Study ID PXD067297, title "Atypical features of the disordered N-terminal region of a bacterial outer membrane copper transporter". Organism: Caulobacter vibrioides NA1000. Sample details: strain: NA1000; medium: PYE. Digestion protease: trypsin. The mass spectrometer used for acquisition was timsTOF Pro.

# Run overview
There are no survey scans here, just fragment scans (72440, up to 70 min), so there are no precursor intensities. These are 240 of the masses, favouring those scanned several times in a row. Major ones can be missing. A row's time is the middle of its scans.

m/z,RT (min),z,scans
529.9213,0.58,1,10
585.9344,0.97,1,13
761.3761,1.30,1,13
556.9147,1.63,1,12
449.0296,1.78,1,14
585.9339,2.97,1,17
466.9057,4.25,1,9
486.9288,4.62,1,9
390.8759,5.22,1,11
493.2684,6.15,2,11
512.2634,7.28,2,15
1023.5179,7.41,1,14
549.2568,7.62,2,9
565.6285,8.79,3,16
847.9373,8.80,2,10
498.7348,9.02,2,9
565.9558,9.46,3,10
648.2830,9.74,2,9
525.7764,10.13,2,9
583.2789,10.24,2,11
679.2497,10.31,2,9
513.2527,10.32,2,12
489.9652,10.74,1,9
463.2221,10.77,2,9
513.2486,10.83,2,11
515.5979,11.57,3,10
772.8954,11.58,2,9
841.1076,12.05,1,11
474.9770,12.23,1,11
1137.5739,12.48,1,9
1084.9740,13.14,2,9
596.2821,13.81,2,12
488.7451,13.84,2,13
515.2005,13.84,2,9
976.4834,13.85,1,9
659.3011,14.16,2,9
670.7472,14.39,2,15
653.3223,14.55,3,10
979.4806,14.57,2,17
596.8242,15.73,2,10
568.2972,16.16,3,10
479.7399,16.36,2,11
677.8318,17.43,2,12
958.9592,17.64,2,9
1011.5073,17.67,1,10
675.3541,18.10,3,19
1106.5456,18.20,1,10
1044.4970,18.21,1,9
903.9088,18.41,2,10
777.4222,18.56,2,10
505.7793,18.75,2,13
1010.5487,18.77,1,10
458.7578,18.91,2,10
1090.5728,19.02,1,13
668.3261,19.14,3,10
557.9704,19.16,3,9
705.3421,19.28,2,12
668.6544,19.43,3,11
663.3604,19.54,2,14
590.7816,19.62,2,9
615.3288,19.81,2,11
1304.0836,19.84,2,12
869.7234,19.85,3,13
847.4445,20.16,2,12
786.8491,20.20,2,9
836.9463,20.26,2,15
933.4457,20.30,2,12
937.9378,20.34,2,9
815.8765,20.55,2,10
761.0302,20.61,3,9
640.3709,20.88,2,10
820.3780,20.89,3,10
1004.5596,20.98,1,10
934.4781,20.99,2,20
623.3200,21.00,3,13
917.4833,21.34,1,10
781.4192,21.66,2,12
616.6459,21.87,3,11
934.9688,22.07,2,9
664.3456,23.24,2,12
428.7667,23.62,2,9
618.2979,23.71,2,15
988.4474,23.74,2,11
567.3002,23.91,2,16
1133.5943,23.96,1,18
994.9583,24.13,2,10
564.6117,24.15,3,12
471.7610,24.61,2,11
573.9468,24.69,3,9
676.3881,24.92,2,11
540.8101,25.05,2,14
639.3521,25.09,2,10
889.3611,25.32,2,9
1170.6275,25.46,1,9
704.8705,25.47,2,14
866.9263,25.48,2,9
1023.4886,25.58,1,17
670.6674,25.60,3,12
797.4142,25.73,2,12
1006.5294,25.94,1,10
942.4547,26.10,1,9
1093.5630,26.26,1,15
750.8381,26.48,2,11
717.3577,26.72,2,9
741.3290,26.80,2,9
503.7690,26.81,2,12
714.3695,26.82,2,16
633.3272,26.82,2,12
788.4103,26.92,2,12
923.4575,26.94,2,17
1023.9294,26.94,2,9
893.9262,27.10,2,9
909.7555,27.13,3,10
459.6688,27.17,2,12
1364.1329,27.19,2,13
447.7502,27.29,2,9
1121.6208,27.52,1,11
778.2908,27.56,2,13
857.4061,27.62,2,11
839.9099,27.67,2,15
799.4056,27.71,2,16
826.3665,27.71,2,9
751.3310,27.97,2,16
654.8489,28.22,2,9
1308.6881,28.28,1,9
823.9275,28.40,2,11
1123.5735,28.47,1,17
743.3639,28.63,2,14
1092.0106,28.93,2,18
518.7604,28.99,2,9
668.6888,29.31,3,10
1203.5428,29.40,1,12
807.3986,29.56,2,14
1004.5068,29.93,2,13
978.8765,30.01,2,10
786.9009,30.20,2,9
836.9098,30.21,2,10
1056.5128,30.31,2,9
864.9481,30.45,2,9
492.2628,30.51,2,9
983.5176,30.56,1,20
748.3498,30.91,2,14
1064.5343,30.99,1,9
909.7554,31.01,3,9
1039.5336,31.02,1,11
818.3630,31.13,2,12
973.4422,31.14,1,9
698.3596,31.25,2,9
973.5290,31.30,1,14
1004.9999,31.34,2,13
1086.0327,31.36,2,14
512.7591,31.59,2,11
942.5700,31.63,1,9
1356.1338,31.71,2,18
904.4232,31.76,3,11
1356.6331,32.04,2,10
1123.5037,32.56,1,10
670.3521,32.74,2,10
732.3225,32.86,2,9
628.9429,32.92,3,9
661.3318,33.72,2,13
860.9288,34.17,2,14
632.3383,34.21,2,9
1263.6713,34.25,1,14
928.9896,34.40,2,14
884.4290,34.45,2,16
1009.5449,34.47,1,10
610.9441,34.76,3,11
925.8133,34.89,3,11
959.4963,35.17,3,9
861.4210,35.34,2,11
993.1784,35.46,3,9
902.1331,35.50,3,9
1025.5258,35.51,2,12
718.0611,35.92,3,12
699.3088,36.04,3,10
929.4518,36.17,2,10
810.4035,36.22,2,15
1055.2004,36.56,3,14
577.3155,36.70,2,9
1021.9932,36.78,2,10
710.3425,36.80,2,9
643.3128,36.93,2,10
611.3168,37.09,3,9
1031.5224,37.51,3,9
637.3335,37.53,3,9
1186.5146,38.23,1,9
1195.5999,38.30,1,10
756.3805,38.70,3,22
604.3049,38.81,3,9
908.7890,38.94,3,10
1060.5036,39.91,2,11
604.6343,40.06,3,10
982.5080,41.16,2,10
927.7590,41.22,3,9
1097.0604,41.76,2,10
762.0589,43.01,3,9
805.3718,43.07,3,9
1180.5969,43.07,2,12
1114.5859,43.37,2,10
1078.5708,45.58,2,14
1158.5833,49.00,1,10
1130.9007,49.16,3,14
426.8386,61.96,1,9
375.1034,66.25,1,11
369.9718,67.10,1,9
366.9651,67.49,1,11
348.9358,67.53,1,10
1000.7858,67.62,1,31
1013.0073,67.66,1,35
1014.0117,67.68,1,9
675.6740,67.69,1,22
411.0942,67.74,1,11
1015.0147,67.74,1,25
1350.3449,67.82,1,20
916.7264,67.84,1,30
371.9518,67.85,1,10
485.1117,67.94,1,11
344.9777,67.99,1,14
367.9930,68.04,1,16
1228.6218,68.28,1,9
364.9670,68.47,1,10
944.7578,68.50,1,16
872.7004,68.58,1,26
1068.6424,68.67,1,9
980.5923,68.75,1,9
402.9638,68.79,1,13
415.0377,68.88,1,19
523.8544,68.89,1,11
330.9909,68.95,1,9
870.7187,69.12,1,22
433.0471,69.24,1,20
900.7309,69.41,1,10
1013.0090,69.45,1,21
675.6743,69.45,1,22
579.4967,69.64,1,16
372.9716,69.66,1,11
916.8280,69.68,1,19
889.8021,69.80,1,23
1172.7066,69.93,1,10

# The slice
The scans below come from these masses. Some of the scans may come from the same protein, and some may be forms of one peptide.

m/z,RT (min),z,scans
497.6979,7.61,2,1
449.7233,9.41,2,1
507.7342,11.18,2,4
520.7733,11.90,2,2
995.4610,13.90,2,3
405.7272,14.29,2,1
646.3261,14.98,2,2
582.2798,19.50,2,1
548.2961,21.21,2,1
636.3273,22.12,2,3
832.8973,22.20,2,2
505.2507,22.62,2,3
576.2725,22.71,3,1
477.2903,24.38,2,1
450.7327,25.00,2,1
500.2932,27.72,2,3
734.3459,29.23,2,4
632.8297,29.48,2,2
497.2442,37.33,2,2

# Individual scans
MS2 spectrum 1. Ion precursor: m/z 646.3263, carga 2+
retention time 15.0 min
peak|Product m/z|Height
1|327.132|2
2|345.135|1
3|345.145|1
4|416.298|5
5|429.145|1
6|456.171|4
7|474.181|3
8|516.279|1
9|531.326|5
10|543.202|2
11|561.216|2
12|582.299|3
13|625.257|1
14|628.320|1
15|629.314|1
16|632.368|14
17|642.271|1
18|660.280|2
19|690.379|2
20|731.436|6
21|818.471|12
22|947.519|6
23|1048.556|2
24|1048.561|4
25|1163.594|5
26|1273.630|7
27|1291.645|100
Sequences that fit: {"GADTESVTDLRK": "firm"}
Source protein: Carboxypeptidase S1 (CCNA_03531, A0A0H3CDB9)
Fragment annotation: b4-H2O at 327.132, b4 at 345.145, y3 at 416.298, b5-H2O at 456.171, b5 at 474.181, y9-NH3 2+ at 516.279, y4 at 531.326, b6-H2O at 543.202, b6 at 561.216, y10 2+ at 582.299, y5 at 632.368, b7-H2O at 642.271, b7 at 660.280, y6 at 731.436, y7 at 818.471, y8 at 947.519, y9 at 1048.561, y10 at 1163.594, parent at 1291.645

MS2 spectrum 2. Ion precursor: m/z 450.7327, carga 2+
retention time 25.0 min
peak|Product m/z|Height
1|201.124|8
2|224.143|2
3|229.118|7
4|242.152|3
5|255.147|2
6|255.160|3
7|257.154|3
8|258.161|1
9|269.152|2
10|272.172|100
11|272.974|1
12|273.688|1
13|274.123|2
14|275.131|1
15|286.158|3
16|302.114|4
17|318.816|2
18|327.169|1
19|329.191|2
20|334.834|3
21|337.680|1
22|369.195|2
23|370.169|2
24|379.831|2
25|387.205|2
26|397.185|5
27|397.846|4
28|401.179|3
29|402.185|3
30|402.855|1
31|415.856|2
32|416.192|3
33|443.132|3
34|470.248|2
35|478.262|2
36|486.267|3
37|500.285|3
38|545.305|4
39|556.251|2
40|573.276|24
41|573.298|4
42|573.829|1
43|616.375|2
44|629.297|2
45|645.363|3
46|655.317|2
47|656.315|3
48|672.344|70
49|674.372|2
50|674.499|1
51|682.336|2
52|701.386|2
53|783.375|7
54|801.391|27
Sequences that fit: {"VEVWDPR": "firm"}
Source protein: Stalk cross-band protein StpC (stpC, A0A0H3CAU4)
Fragment annotation: a2 at 201.124, b2 at 229.118, y2-NH3 at 255.147, VW-CO internal at 258.161, y2 at 272.172, VW internal at 286.158, WD internal at 302.114, y3-H2O at 369.195, y3-NH3 at 370.169, y3 at 387.205, VWD internal at 401.179, y4-NH3 at 556.251, y4 at 573.276, b5 at 629.297, y5-NH3 at 655.317, y5 at 672.344, y6-H2O at 783.375, y6 at 801.391

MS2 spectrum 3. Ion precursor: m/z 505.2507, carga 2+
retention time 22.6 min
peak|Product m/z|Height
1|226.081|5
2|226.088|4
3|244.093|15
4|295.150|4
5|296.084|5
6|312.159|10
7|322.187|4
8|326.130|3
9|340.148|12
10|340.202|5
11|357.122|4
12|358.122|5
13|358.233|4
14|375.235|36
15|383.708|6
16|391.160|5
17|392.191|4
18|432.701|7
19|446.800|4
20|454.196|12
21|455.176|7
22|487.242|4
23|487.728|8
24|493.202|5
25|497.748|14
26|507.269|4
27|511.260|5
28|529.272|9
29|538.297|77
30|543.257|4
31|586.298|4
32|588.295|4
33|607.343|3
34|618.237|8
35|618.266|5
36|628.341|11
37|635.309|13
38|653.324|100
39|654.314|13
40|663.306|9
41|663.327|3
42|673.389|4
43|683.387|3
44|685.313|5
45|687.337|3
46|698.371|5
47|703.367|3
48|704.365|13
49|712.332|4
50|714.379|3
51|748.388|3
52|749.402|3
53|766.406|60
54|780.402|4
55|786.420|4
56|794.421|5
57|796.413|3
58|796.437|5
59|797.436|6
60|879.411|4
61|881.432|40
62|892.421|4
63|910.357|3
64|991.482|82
Sequences that fit: {"QDIDYLSR": "firm"}
Source protein: Carboxypeptidase S1 (CCNA_03531, A0A0H3CDB9)
Fragment annotation: b2-H2O at 226.081, b2 at 244.093, b3-NH3 at 340.148, y3 at 375.235, y6 2+ at 383.708, y7-NH3 2+ at 432.701, b4-H2O at 454.196, b4-NH3 at 455.176, y4 at 538.297, b5-NH3 at 618.237, y5-H2O at 635.309, y5 at 653.324, y6-H2O at 748.388, y6 at 766.406, y7 at 881.432

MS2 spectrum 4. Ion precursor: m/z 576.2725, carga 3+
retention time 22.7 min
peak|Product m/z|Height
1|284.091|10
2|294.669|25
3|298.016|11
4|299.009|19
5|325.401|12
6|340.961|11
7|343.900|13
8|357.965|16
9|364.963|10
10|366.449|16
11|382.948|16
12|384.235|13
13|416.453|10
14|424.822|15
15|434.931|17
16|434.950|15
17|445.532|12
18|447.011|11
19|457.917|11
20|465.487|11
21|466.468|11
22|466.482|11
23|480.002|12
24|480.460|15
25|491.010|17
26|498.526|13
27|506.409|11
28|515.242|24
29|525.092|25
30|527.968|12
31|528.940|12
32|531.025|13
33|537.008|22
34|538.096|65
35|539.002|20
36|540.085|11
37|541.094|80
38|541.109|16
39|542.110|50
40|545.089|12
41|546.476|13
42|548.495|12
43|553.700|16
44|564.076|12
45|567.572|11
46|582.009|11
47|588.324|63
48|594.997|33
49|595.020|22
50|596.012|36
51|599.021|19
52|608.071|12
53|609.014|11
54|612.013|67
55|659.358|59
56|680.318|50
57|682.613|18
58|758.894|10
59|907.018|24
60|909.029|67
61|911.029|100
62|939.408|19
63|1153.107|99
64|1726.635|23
Sequences that fit: {"RVQFGAEGDSPSDFSK": "good"}
Source protein: Carboxypeptidase S1 (CCNA_03531, A0A0H3CDB9)
Fragment annotation: b5 2+ at 294.669, b3 at 384.235, b10-H2O 2+ at 515.242, b5 at 588.324, b6 at 659.358, y6 at 680.318, y9 at 939.408

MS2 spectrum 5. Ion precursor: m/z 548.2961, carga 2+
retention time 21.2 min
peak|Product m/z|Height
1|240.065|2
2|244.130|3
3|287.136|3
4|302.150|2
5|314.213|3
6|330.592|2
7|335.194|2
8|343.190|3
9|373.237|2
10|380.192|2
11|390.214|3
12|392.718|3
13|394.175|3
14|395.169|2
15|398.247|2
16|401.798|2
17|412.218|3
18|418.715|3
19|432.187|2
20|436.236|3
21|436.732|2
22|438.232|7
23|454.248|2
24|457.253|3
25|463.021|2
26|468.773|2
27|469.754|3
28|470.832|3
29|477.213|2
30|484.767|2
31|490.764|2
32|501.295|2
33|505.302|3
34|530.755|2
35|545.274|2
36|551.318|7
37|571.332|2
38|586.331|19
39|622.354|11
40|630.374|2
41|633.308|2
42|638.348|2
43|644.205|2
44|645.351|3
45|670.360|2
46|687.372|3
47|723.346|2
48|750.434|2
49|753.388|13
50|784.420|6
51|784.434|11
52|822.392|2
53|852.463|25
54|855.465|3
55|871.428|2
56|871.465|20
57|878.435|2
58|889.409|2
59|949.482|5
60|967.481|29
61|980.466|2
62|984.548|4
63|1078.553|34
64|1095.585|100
Sequences that fit: {"KDVMALYGAK": "firm"}
Source protein: Carboxypeptidase S1 (CCNA_03531, A0A0H3CDB9)
Fragment annotation: b2 at 244.130, y4 at 438.232, b5 at 545.274, y5 at 551.318, y6 at 622.354, y7 at 753.388, y8 at 852.463, b8 at 878.435, b9 at 949.482, y9 at 967.481, parent at 1095.585

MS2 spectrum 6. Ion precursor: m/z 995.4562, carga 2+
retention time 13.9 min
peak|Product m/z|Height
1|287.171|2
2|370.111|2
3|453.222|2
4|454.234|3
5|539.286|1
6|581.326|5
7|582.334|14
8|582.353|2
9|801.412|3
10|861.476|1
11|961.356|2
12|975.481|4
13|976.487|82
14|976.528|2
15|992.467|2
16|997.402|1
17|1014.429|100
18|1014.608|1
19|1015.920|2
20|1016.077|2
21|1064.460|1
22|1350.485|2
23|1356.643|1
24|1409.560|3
Sequences that fit: not identified

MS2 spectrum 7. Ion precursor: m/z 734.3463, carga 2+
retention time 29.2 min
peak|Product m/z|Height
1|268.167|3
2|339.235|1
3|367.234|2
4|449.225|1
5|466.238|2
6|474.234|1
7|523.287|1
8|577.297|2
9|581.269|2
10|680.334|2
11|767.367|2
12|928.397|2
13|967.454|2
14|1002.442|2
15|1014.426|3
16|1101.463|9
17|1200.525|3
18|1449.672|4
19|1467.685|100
Sequences that fit: {"PGLVSSC(cam)SVDGFSR": "firm"}
Source protein: Stalk cross-band protein StpC (stpC, A0A0H3CAU4)
Fragment annotation: b3 at 268.167, a4 at 339.235, b4 at 367.234, y4 at 466.238, b6-H2O at 523.287, y5 at 581.269, y6 at 680.334, y7 at 767.367, b10 at 1002.442, y9 at 1014.426, y10 at 1101.463, y11 at 1200.525, parent at 1467.685

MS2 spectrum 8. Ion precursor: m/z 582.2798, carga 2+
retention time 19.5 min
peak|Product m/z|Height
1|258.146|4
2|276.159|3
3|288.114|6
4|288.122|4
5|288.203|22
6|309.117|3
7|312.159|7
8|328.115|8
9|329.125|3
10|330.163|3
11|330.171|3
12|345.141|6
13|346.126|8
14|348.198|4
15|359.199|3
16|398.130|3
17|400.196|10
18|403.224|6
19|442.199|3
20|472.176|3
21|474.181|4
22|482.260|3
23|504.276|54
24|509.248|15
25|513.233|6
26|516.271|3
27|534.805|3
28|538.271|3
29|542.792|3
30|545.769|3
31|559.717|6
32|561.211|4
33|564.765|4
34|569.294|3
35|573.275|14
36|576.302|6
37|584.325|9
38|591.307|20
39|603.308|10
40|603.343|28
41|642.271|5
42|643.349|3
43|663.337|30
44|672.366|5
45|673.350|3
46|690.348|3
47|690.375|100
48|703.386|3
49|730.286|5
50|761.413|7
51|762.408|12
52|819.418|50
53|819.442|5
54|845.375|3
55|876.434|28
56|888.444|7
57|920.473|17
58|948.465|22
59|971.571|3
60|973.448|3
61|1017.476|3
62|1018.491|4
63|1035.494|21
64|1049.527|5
Against scan 1, the neutral mass is about 128.09 Da lighter. Recurring here: scan 1's b4, b5 and b6. Moved by the same mass: that scan's y3 to 288.203 (y2 here), y4 to 403.224 (y3 here), y5 to 504.276 (y4 here), y6 to 603.343 (y5 here), y7 to 690.375 (y6 here).
Sequences that fit: {"GADTESVTDLR": "firm"}
Source protein: Carboxypeptidase S1 (CCNA_03531, A0A0H3CDB9)
Fragment annotation: y2 at 288.203, DTE-H2O internal at 328.115, TDL internal at 330.163, b4 at 345.141, DTE internal at 346.126, y3 at 403.224, b5 at 474.181, y4 at 504.276, y9-H2O 2+ at 509.248, b6 at 561.211, parent-H2O 2+ at 573.275, y5 at 603.343, b7-H2O at 642.271, y6-H2O at 672.366, y6-NH3 at 673.350, y6 at 690.375, y7 at 819.418, y8 at 920.473, y9-H2O at 1017.476, y9 at 1035.494

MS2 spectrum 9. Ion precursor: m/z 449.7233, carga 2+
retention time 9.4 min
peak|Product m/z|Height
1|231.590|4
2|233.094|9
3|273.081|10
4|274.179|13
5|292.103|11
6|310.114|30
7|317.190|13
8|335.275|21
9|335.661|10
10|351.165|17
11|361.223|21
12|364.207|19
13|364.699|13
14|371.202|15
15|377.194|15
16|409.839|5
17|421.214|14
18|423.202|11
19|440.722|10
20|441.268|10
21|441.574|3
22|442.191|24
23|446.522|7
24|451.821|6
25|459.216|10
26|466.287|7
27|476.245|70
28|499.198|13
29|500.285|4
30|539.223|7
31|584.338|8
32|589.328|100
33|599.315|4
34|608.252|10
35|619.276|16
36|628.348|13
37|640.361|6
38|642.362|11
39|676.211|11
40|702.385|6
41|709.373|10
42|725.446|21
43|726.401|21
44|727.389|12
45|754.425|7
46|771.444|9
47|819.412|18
Sequences that fit: {"GDHIDSVR": "firm"}
Source protein: Melibiose carrier protein (CCNA_01822, A0A0H3C8W4)
Fragment annotation: b3-H2O at 292.103, b3 at 310.114, y3 at 361.223, y7 2+ at 421.214, b4 at 423.202, parent-H2O 2+ at 440.722, y4-NH3 at 459.216, y4 at 476.245, y5 at 589.328, y6-NH3 at 709.373, y6 at 726.401

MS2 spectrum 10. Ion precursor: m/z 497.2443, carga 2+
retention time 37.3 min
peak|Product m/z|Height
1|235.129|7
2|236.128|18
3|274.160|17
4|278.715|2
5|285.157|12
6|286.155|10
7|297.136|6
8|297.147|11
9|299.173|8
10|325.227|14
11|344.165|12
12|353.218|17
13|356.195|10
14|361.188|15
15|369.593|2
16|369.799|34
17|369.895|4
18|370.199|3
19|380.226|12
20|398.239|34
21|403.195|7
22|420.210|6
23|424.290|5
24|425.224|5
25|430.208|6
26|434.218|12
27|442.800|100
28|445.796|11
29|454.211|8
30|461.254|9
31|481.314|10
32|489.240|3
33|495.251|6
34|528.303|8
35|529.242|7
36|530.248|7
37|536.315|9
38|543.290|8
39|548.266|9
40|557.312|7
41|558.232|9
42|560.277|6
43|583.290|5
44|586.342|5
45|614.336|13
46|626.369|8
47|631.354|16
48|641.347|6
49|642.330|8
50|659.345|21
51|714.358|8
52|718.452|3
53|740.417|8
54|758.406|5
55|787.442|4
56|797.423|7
Sequences that fit: {"NFVGAGLVGC(cam)": "good"}
Source protein: Stalk cross-band protein StpC (stpC, A0A0H3CAU4)
Fragment annotation: b3-NH3 at 344.165, b3 at 361.188, a5 at 461.254, b5 at 489.240, b6-NH3 at 529.242, a7 at 631.354, b7-H2O at 641.347, b7-NH3 at 642.330, b7 at 659.345, b8-H2O at 740.417, b8 at 758.406, b9-H2O at 797.423

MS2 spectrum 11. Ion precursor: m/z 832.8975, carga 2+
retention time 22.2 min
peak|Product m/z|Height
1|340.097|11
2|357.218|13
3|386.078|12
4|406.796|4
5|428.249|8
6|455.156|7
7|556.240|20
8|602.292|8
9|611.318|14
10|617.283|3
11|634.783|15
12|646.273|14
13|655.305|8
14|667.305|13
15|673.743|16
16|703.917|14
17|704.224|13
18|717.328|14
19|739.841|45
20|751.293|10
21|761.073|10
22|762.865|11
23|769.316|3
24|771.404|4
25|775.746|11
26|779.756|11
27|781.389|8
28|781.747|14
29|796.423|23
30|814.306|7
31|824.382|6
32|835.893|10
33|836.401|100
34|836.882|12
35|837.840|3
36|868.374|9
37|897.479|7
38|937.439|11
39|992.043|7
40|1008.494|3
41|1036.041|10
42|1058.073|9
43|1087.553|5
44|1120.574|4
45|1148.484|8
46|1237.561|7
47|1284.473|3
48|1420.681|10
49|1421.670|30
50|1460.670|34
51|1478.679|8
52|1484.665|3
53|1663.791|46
Sequences that fit: {"SSAPSDSHVPSNAALGPA": "good"}
Source protein: Melibiose carrier protein (CCNA_01822, A0A0H3C8W4)
Fragment annotation: y4 at 357.218, y5 at 428.249, b14-NH3 2+ at 646.273, b16 2+ at 739.841, b8-H2O at 751.293, b8 at 769.316, parent-NH3 2+ at 824.382, b9 at 868.374, y12 at 1120.574, b12-H2O at 1148.484, b13 at 1237.561, b15 at 1421.670, b16-H2O at 1460.670, b16 at 1478.679

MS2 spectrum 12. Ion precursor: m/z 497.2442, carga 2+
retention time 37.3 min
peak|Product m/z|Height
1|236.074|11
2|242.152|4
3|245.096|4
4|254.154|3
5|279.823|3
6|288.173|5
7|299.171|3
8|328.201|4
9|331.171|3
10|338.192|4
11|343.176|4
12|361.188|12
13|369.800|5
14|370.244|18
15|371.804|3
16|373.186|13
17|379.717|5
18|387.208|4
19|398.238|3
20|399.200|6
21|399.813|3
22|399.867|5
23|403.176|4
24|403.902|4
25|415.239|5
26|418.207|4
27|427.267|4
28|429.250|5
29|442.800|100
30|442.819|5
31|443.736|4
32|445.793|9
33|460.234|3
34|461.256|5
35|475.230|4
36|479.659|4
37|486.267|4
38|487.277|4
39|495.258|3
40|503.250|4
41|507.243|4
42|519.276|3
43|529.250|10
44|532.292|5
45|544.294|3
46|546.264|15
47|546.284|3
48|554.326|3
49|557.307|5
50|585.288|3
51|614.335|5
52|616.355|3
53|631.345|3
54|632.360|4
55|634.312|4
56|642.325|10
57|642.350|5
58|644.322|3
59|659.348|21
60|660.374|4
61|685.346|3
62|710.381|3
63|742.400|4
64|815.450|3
Sequences that fit: {"NFVGAGLVGC(cam)": "firm"}
Source protein: Stalk cross-band protein StpC (stpC, A0A0H3CAU4)
Fragment annotation: y2 at 236.074, AGL internal at 242.152, b2-NH3 at 245.096, GAGL internal at 299.171, b3-H2O at 343.176, b3 at 361.188, b4 at 418.207, b6-NH3 at 529.250, b6 at 546.264, b7-NH3 at 642.325, b7 at 659.348, b9 at 815.450

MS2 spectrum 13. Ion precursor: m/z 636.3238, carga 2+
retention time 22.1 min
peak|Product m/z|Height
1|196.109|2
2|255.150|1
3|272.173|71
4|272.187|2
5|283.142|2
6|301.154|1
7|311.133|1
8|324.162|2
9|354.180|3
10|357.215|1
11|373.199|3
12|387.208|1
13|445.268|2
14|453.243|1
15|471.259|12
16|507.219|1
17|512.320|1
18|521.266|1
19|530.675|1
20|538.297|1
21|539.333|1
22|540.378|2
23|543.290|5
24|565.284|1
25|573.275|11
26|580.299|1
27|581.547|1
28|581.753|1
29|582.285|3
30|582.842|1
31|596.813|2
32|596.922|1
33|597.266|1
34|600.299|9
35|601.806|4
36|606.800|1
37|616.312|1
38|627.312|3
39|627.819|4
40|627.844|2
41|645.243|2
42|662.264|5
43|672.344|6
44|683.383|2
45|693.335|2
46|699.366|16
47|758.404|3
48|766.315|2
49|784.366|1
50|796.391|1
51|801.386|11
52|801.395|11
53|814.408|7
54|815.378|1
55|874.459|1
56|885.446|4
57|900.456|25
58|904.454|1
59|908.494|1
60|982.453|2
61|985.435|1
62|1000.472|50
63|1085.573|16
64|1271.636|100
Against scan 2, the neutral mass is about 371.18 Da heavier. The peaks in common include that scan's y2, y4, y5 and y6. Shifted by that mass: scan 2's b2 to 600.299 (b6 here), b5 to 1000.472 (b9 here).
Sequences that fit: {"ADGKVEVWDPR": "firm"}
Source protein: Stalk cross-band protein StpC (stpC, A0A0H3CAU4)
Fragment annotation: y2 at 272.173, b4-H2O at 354.180, KVE internal at 357.215, b5-H2O at 453.243, b5 at 471.259, y9 2+ at 543.290, y4 at 573.275, b6-H2O at 582.285, b6 at 600.299, parent-H2O 2+ at 627.312, parent-H2O 2+ isotope at 627.819, y5 at 672.344, b7 at 699.366, y6-NH3 at 784.366, y6 at 801.386, b8 at 885.446, y7 at 900.456, b9-H2O at 982.453, b9 at 1000.472, y9 at 1085.573, parent at 1271.636

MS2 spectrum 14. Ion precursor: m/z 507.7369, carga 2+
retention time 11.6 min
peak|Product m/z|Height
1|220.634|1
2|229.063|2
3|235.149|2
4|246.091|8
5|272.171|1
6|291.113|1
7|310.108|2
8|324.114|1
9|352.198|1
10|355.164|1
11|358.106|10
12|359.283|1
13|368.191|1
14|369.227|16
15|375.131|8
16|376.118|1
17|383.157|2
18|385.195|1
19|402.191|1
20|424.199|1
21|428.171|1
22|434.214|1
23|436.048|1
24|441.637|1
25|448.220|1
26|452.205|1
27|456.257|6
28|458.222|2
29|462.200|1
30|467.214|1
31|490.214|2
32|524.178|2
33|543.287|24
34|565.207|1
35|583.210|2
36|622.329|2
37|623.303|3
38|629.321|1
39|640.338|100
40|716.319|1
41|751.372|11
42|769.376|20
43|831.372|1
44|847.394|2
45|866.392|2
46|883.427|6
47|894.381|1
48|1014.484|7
Sequences that fit: {"MNEPSSPPR": "firm"}
Source protein: DUF2842 domain-containing protein (CCNA_01435, A0A0H3C9C9)
Fragment annotation: b2-NH3 at 229.063, b2 at 246.091, y2 at 272.171, y3-NH3 at 352.198, b3-NH3 at 358.106, y3 at 369.227, b3 at 375.131, y7 2+ at 385.195, y4 at 456.257, y5 at 543.287, y6-H2O at 622.329, y6-NH3 at 623.303, y6 at 640.338, y7-H2O at 751.372, y7 at 769.376, y8-NH3 at 866.392, y8 at 883.427

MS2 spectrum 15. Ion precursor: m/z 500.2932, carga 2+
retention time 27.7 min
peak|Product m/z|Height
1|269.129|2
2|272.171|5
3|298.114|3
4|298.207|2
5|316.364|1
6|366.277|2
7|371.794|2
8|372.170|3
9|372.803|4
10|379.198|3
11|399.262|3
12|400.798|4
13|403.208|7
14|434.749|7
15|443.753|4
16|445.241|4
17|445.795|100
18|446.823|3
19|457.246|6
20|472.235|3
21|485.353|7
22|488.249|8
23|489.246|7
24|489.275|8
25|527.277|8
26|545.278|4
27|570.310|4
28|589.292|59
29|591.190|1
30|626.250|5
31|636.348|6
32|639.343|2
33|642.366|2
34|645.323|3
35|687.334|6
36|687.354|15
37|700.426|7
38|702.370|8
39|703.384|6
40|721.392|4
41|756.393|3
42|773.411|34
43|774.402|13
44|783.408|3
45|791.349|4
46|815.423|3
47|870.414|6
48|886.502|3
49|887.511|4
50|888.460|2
Sequences that fit: {"LLALTSPER": "firm"}
Source protein: Exopolyphosphatase GppA (CCNA_01686, A0A0H3C8J7)
Fragment annotation: b3 at 298.207, y8-H2O 2+ at 434.749, y8 2+ at 443.753, y4 at 488.249, y5 at 589.292, y6 at 702.370, y7-NH3 at 756.393, y7 at 773.411, y8 at 886.502, y8 isotope at 887.511

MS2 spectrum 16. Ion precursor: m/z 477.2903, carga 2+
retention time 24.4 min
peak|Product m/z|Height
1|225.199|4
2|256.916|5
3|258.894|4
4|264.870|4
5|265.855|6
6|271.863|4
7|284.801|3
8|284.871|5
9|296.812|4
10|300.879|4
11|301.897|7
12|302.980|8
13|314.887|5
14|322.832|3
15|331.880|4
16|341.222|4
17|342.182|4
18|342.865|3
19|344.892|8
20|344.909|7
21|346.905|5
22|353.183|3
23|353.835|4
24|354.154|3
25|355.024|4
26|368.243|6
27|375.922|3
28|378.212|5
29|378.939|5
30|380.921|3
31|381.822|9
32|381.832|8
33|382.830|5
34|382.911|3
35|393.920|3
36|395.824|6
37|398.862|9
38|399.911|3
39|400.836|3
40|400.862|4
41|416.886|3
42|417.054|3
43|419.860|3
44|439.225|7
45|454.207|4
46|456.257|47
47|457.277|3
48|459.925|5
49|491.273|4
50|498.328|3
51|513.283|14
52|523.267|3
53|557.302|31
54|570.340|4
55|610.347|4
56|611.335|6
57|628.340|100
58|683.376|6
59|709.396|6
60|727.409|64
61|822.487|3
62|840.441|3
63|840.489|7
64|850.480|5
Sequences that fit: {"LLVATPSPR": "firm"}
Source protein: Exopolyphosphatase GppA (CCNA_01686, A0A0H3C8J7)
Fragment annotation: y4-NH3 at 439.225, y4 at 456.257, b5 at 498.328, y5 at 557.302, y6 at 628.340, y7-H2O at 709.396, y7 at 727.409, y8-H2O at 822.487, y8 at 840.489

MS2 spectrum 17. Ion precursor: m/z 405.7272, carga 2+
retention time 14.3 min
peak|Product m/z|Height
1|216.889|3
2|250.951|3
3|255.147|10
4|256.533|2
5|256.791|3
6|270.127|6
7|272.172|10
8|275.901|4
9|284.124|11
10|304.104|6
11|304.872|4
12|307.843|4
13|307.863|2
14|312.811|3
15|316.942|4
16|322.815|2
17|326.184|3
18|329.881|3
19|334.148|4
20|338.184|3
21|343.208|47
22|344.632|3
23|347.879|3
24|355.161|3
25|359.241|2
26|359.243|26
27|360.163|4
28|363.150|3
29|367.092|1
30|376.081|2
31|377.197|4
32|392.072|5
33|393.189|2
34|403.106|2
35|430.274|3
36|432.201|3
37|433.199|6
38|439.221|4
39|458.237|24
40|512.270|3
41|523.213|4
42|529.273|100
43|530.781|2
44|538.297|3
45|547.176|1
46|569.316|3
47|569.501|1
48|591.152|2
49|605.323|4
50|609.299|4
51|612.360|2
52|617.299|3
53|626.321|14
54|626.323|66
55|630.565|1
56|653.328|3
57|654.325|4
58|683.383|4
Sequences that fit: {"ALPADAPR": "firm"}
Source protein: Large ribosomal subunit protein uL3 (rplC, Q9A8V3)
Fragment annotation: y2-NH3 at 255.147, y2 at 272.172, PAD internal at 284.124, y3-NH3 at 326.184, y3 at 343.208, PADA internal at 355.161, y4 at 458.237, y5 at 529.273, y6-NH3 at 609.299, y6 at 626.323

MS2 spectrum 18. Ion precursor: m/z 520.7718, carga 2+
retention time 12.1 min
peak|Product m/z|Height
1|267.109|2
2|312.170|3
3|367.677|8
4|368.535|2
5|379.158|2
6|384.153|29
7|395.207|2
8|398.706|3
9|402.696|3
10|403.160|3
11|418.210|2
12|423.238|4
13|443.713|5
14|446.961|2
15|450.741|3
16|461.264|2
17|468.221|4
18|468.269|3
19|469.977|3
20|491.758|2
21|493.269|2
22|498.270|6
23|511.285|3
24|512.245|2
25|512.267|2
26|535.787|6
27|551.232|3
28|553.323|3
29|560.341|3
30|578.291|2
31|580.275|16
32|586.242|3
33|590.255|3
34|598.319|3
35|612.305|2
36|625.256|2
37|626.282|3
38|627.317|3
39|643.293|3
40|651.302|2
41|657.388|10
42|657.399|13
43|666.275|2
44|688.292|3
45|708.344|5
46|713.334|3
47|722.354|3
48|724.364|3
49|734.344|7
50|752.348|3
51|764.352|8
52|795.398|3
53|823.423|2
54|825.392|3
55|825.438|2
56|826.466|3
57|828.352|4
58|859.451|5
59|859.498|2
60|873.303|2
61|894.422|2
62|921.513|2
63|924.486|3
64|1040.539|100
Sequences that fit: no confident match

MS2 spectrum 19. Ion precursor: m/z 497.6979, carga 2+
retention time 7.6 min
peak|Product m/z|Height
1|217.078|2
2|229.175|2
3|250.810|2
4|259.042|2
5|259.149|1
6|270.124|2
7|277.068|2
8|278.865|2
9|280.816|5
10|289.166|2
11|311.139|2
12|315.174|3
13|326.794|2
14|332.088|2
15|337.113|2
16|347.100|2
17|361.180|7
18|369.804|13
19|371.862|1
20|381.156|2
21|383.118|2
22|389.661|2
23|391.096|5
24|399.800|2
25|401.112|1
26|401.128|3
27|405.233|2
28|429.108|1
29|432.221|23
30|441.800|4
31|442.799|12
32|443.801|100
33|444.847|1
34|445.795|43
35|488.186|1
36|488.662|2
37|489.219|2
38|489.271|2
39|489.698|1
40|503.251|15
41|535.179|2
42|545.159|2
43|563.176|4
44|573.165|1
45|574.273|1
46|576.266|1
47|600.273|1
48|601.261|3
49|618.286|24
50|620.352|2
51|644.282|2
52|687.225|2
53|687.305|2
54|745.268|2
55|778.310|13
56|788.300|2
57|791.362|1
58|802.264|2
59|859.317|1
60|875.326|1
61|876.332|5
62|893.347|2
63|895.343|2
Sequences that fit: {"TDC(cam)DAAADR": "firm"}
Source protein: Exopolyphosphatase GppA (CCNA_01686, A0A0H3C8J7)
Fragment annotation: b2 at 217.078, C(cam)DA internal at 347.100, y3 at 361.180, y7 2+ at 389.661, y4 at 432.221, y5 at 503.251, a5 at 535.179, b5-H2O at 545.159, b5 at 563.176, y6-H2O at 600.273, y6-NH3 at 601.261, y6 at 618.286, y7 at 778.310, b8-H2O at 802.264, y8-H2O at 875.326, y8-NH3 at 876.332, y8 at 893.347

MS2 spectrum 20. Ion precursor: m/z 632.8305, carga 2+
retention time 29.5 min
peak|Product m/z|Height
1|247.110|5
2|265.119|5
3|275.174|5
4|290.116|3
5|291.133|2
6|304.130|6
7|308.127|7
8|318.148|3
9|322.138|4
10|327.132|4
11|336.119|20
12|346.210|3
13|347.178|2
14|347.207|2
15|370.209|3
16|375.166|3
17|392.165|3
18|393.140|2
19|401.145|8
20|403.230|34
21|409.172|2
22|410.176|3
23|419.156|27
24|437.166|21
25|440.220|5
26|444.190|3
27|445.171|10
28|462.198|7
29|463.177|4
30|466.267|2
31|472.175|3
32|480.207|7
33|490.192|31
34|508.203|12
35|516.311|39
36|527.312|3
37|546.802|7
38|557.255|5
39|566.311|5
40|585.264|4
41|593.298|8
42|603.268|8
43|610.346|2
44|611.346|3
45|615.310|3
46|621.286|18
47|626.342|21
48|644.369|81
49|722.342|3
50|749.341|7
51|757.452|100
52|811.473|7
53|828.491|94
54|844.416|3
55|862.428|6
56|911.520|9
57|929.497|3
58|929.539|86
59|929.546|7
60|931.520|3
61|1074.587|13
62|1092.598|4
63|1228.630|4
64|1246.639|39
Sequences that fit: {"DGYTALQLGAGAK": "firm"}
Source protein: Large ribosomal subunit protein uL3 (rplC, Q9A8V3)
Fragment annotation: YT internal at 265.119, y3 at 275.174, GYT-H2O internal at 304.130, a3 at 308.127, GYT internal at 322.138, b3 at 336.119, y4 at 346.210, QLGA internal at 370.209, y5 at 403.230, a4 at 409.172, b4-H2O at 419.156, b4 at 437.166, a5 at 480.207, b5-H2O at 490.192, b5 at 508.203, y6 at 516.311, y11 2+ at 546.802, y12-H2O 2+ at 566.311, b6-H2O at 603.268, b6 at 621.286, y7 at 644.369, b7 at 749.341, y8 at 757.452, y9-NH3 at 811.473, y9 at 828.491, b8-H2O at 844.416, b8 at 862.428, y10-H2O at 911.520, y10 at 929.539, y11-H2O at 1074.587, y11 at 1092.598

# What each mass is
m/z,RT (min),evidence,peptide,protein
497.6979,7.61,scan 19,TDC(cam)DAAADR,Exopolyphosphatase GppA (A0A0H3C8J7)
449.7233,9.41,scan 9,GDHIDSVR,Melibiose carrier protein (A0A0H3C8W4)
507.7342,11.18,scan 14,MNEPSSPPR,DUF2842 domain-containing protein (A0A0H3C9C9)
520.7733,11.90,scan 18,unlabelled,-
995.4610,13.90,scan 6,unlabelled,-
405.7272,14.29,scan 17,ALPADAPR,rplC
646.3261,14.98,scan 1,GADTESVTDLRK,Carboxypeptidase S1 (A0A0H3CDB9)
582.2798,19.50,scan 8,GADTESVTDLR,Carboxypeptidase S1 (A0A0H3CDB9)
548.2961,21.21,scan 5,KDVMALYGAK,Carboxypeptidase S1 (A0A0H3CDB9)
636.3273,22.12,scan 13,ADGKVEVWDPR,stpC
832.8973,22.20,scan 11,SSAPSDSHVPSNAALGPA,Melibiose carrier protein (A0A0H3C8W4)
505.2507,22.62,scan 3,QDIDYLSR,Carboxypeptidase S1 (A0A0H3CDB9)
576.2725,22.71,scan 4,RVQFGAEGDSPSDFSK,Carboxypeptidase S1 (A0A0H3CDB9)
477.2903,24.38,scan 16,LLVATPSPR,Exopolyphosphatase GppA (A0A0H3C8J7)
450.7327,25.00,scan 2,VEVWDPR,stpC
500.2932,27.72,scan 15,LLALTSPER,Exopolyphosphatase GppA (A0A0H3C8J7)
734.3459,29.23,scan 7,PGLVSSC(cam)SVDGFSR,stpC
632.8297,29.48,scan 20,DGYTALQLGAGAK,rplC
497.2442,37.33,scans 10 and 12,NFVGAGLVGC(cam),stpC

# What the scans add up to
- Scans 1, 3, 4, 5 and 8: 5 peptides of Carboxypeptidase S1 (CCNA_03531, A0A0H3CDB9). These scans cover residues 129-144, 187-194, 420-431 and 495-504 of its 504 residues.
- Scans 2, 7, 10, 12 and 13: 4 peptides of Stalk cross-band protein StpC (stpC, A0A0H3CAU4). These scans cover residues 100-113, 143-153 and 203-212 of its 212 residues.
- Scans 9 and 11: 2 peptides of Melibiose carrier protein (CCNA_01822, A0A0H3C8W4). These scans cover residues 176-183 and 452-469 of its 470 residues.
- Scans 15, 16 and 19: 3 peptides of Exopolyphosphatase GppA (CCNA_01686, A0A0H3C8J7). These scans cover residues 37-45 and 280-297 of its 368 residues.
- Scans 17 and 20: 2 peptides of Large ribosomal subunit protein uL3 (rplC, Q9A8V3). These scans cover residues 49-61 and 216-223 of its 255 residues.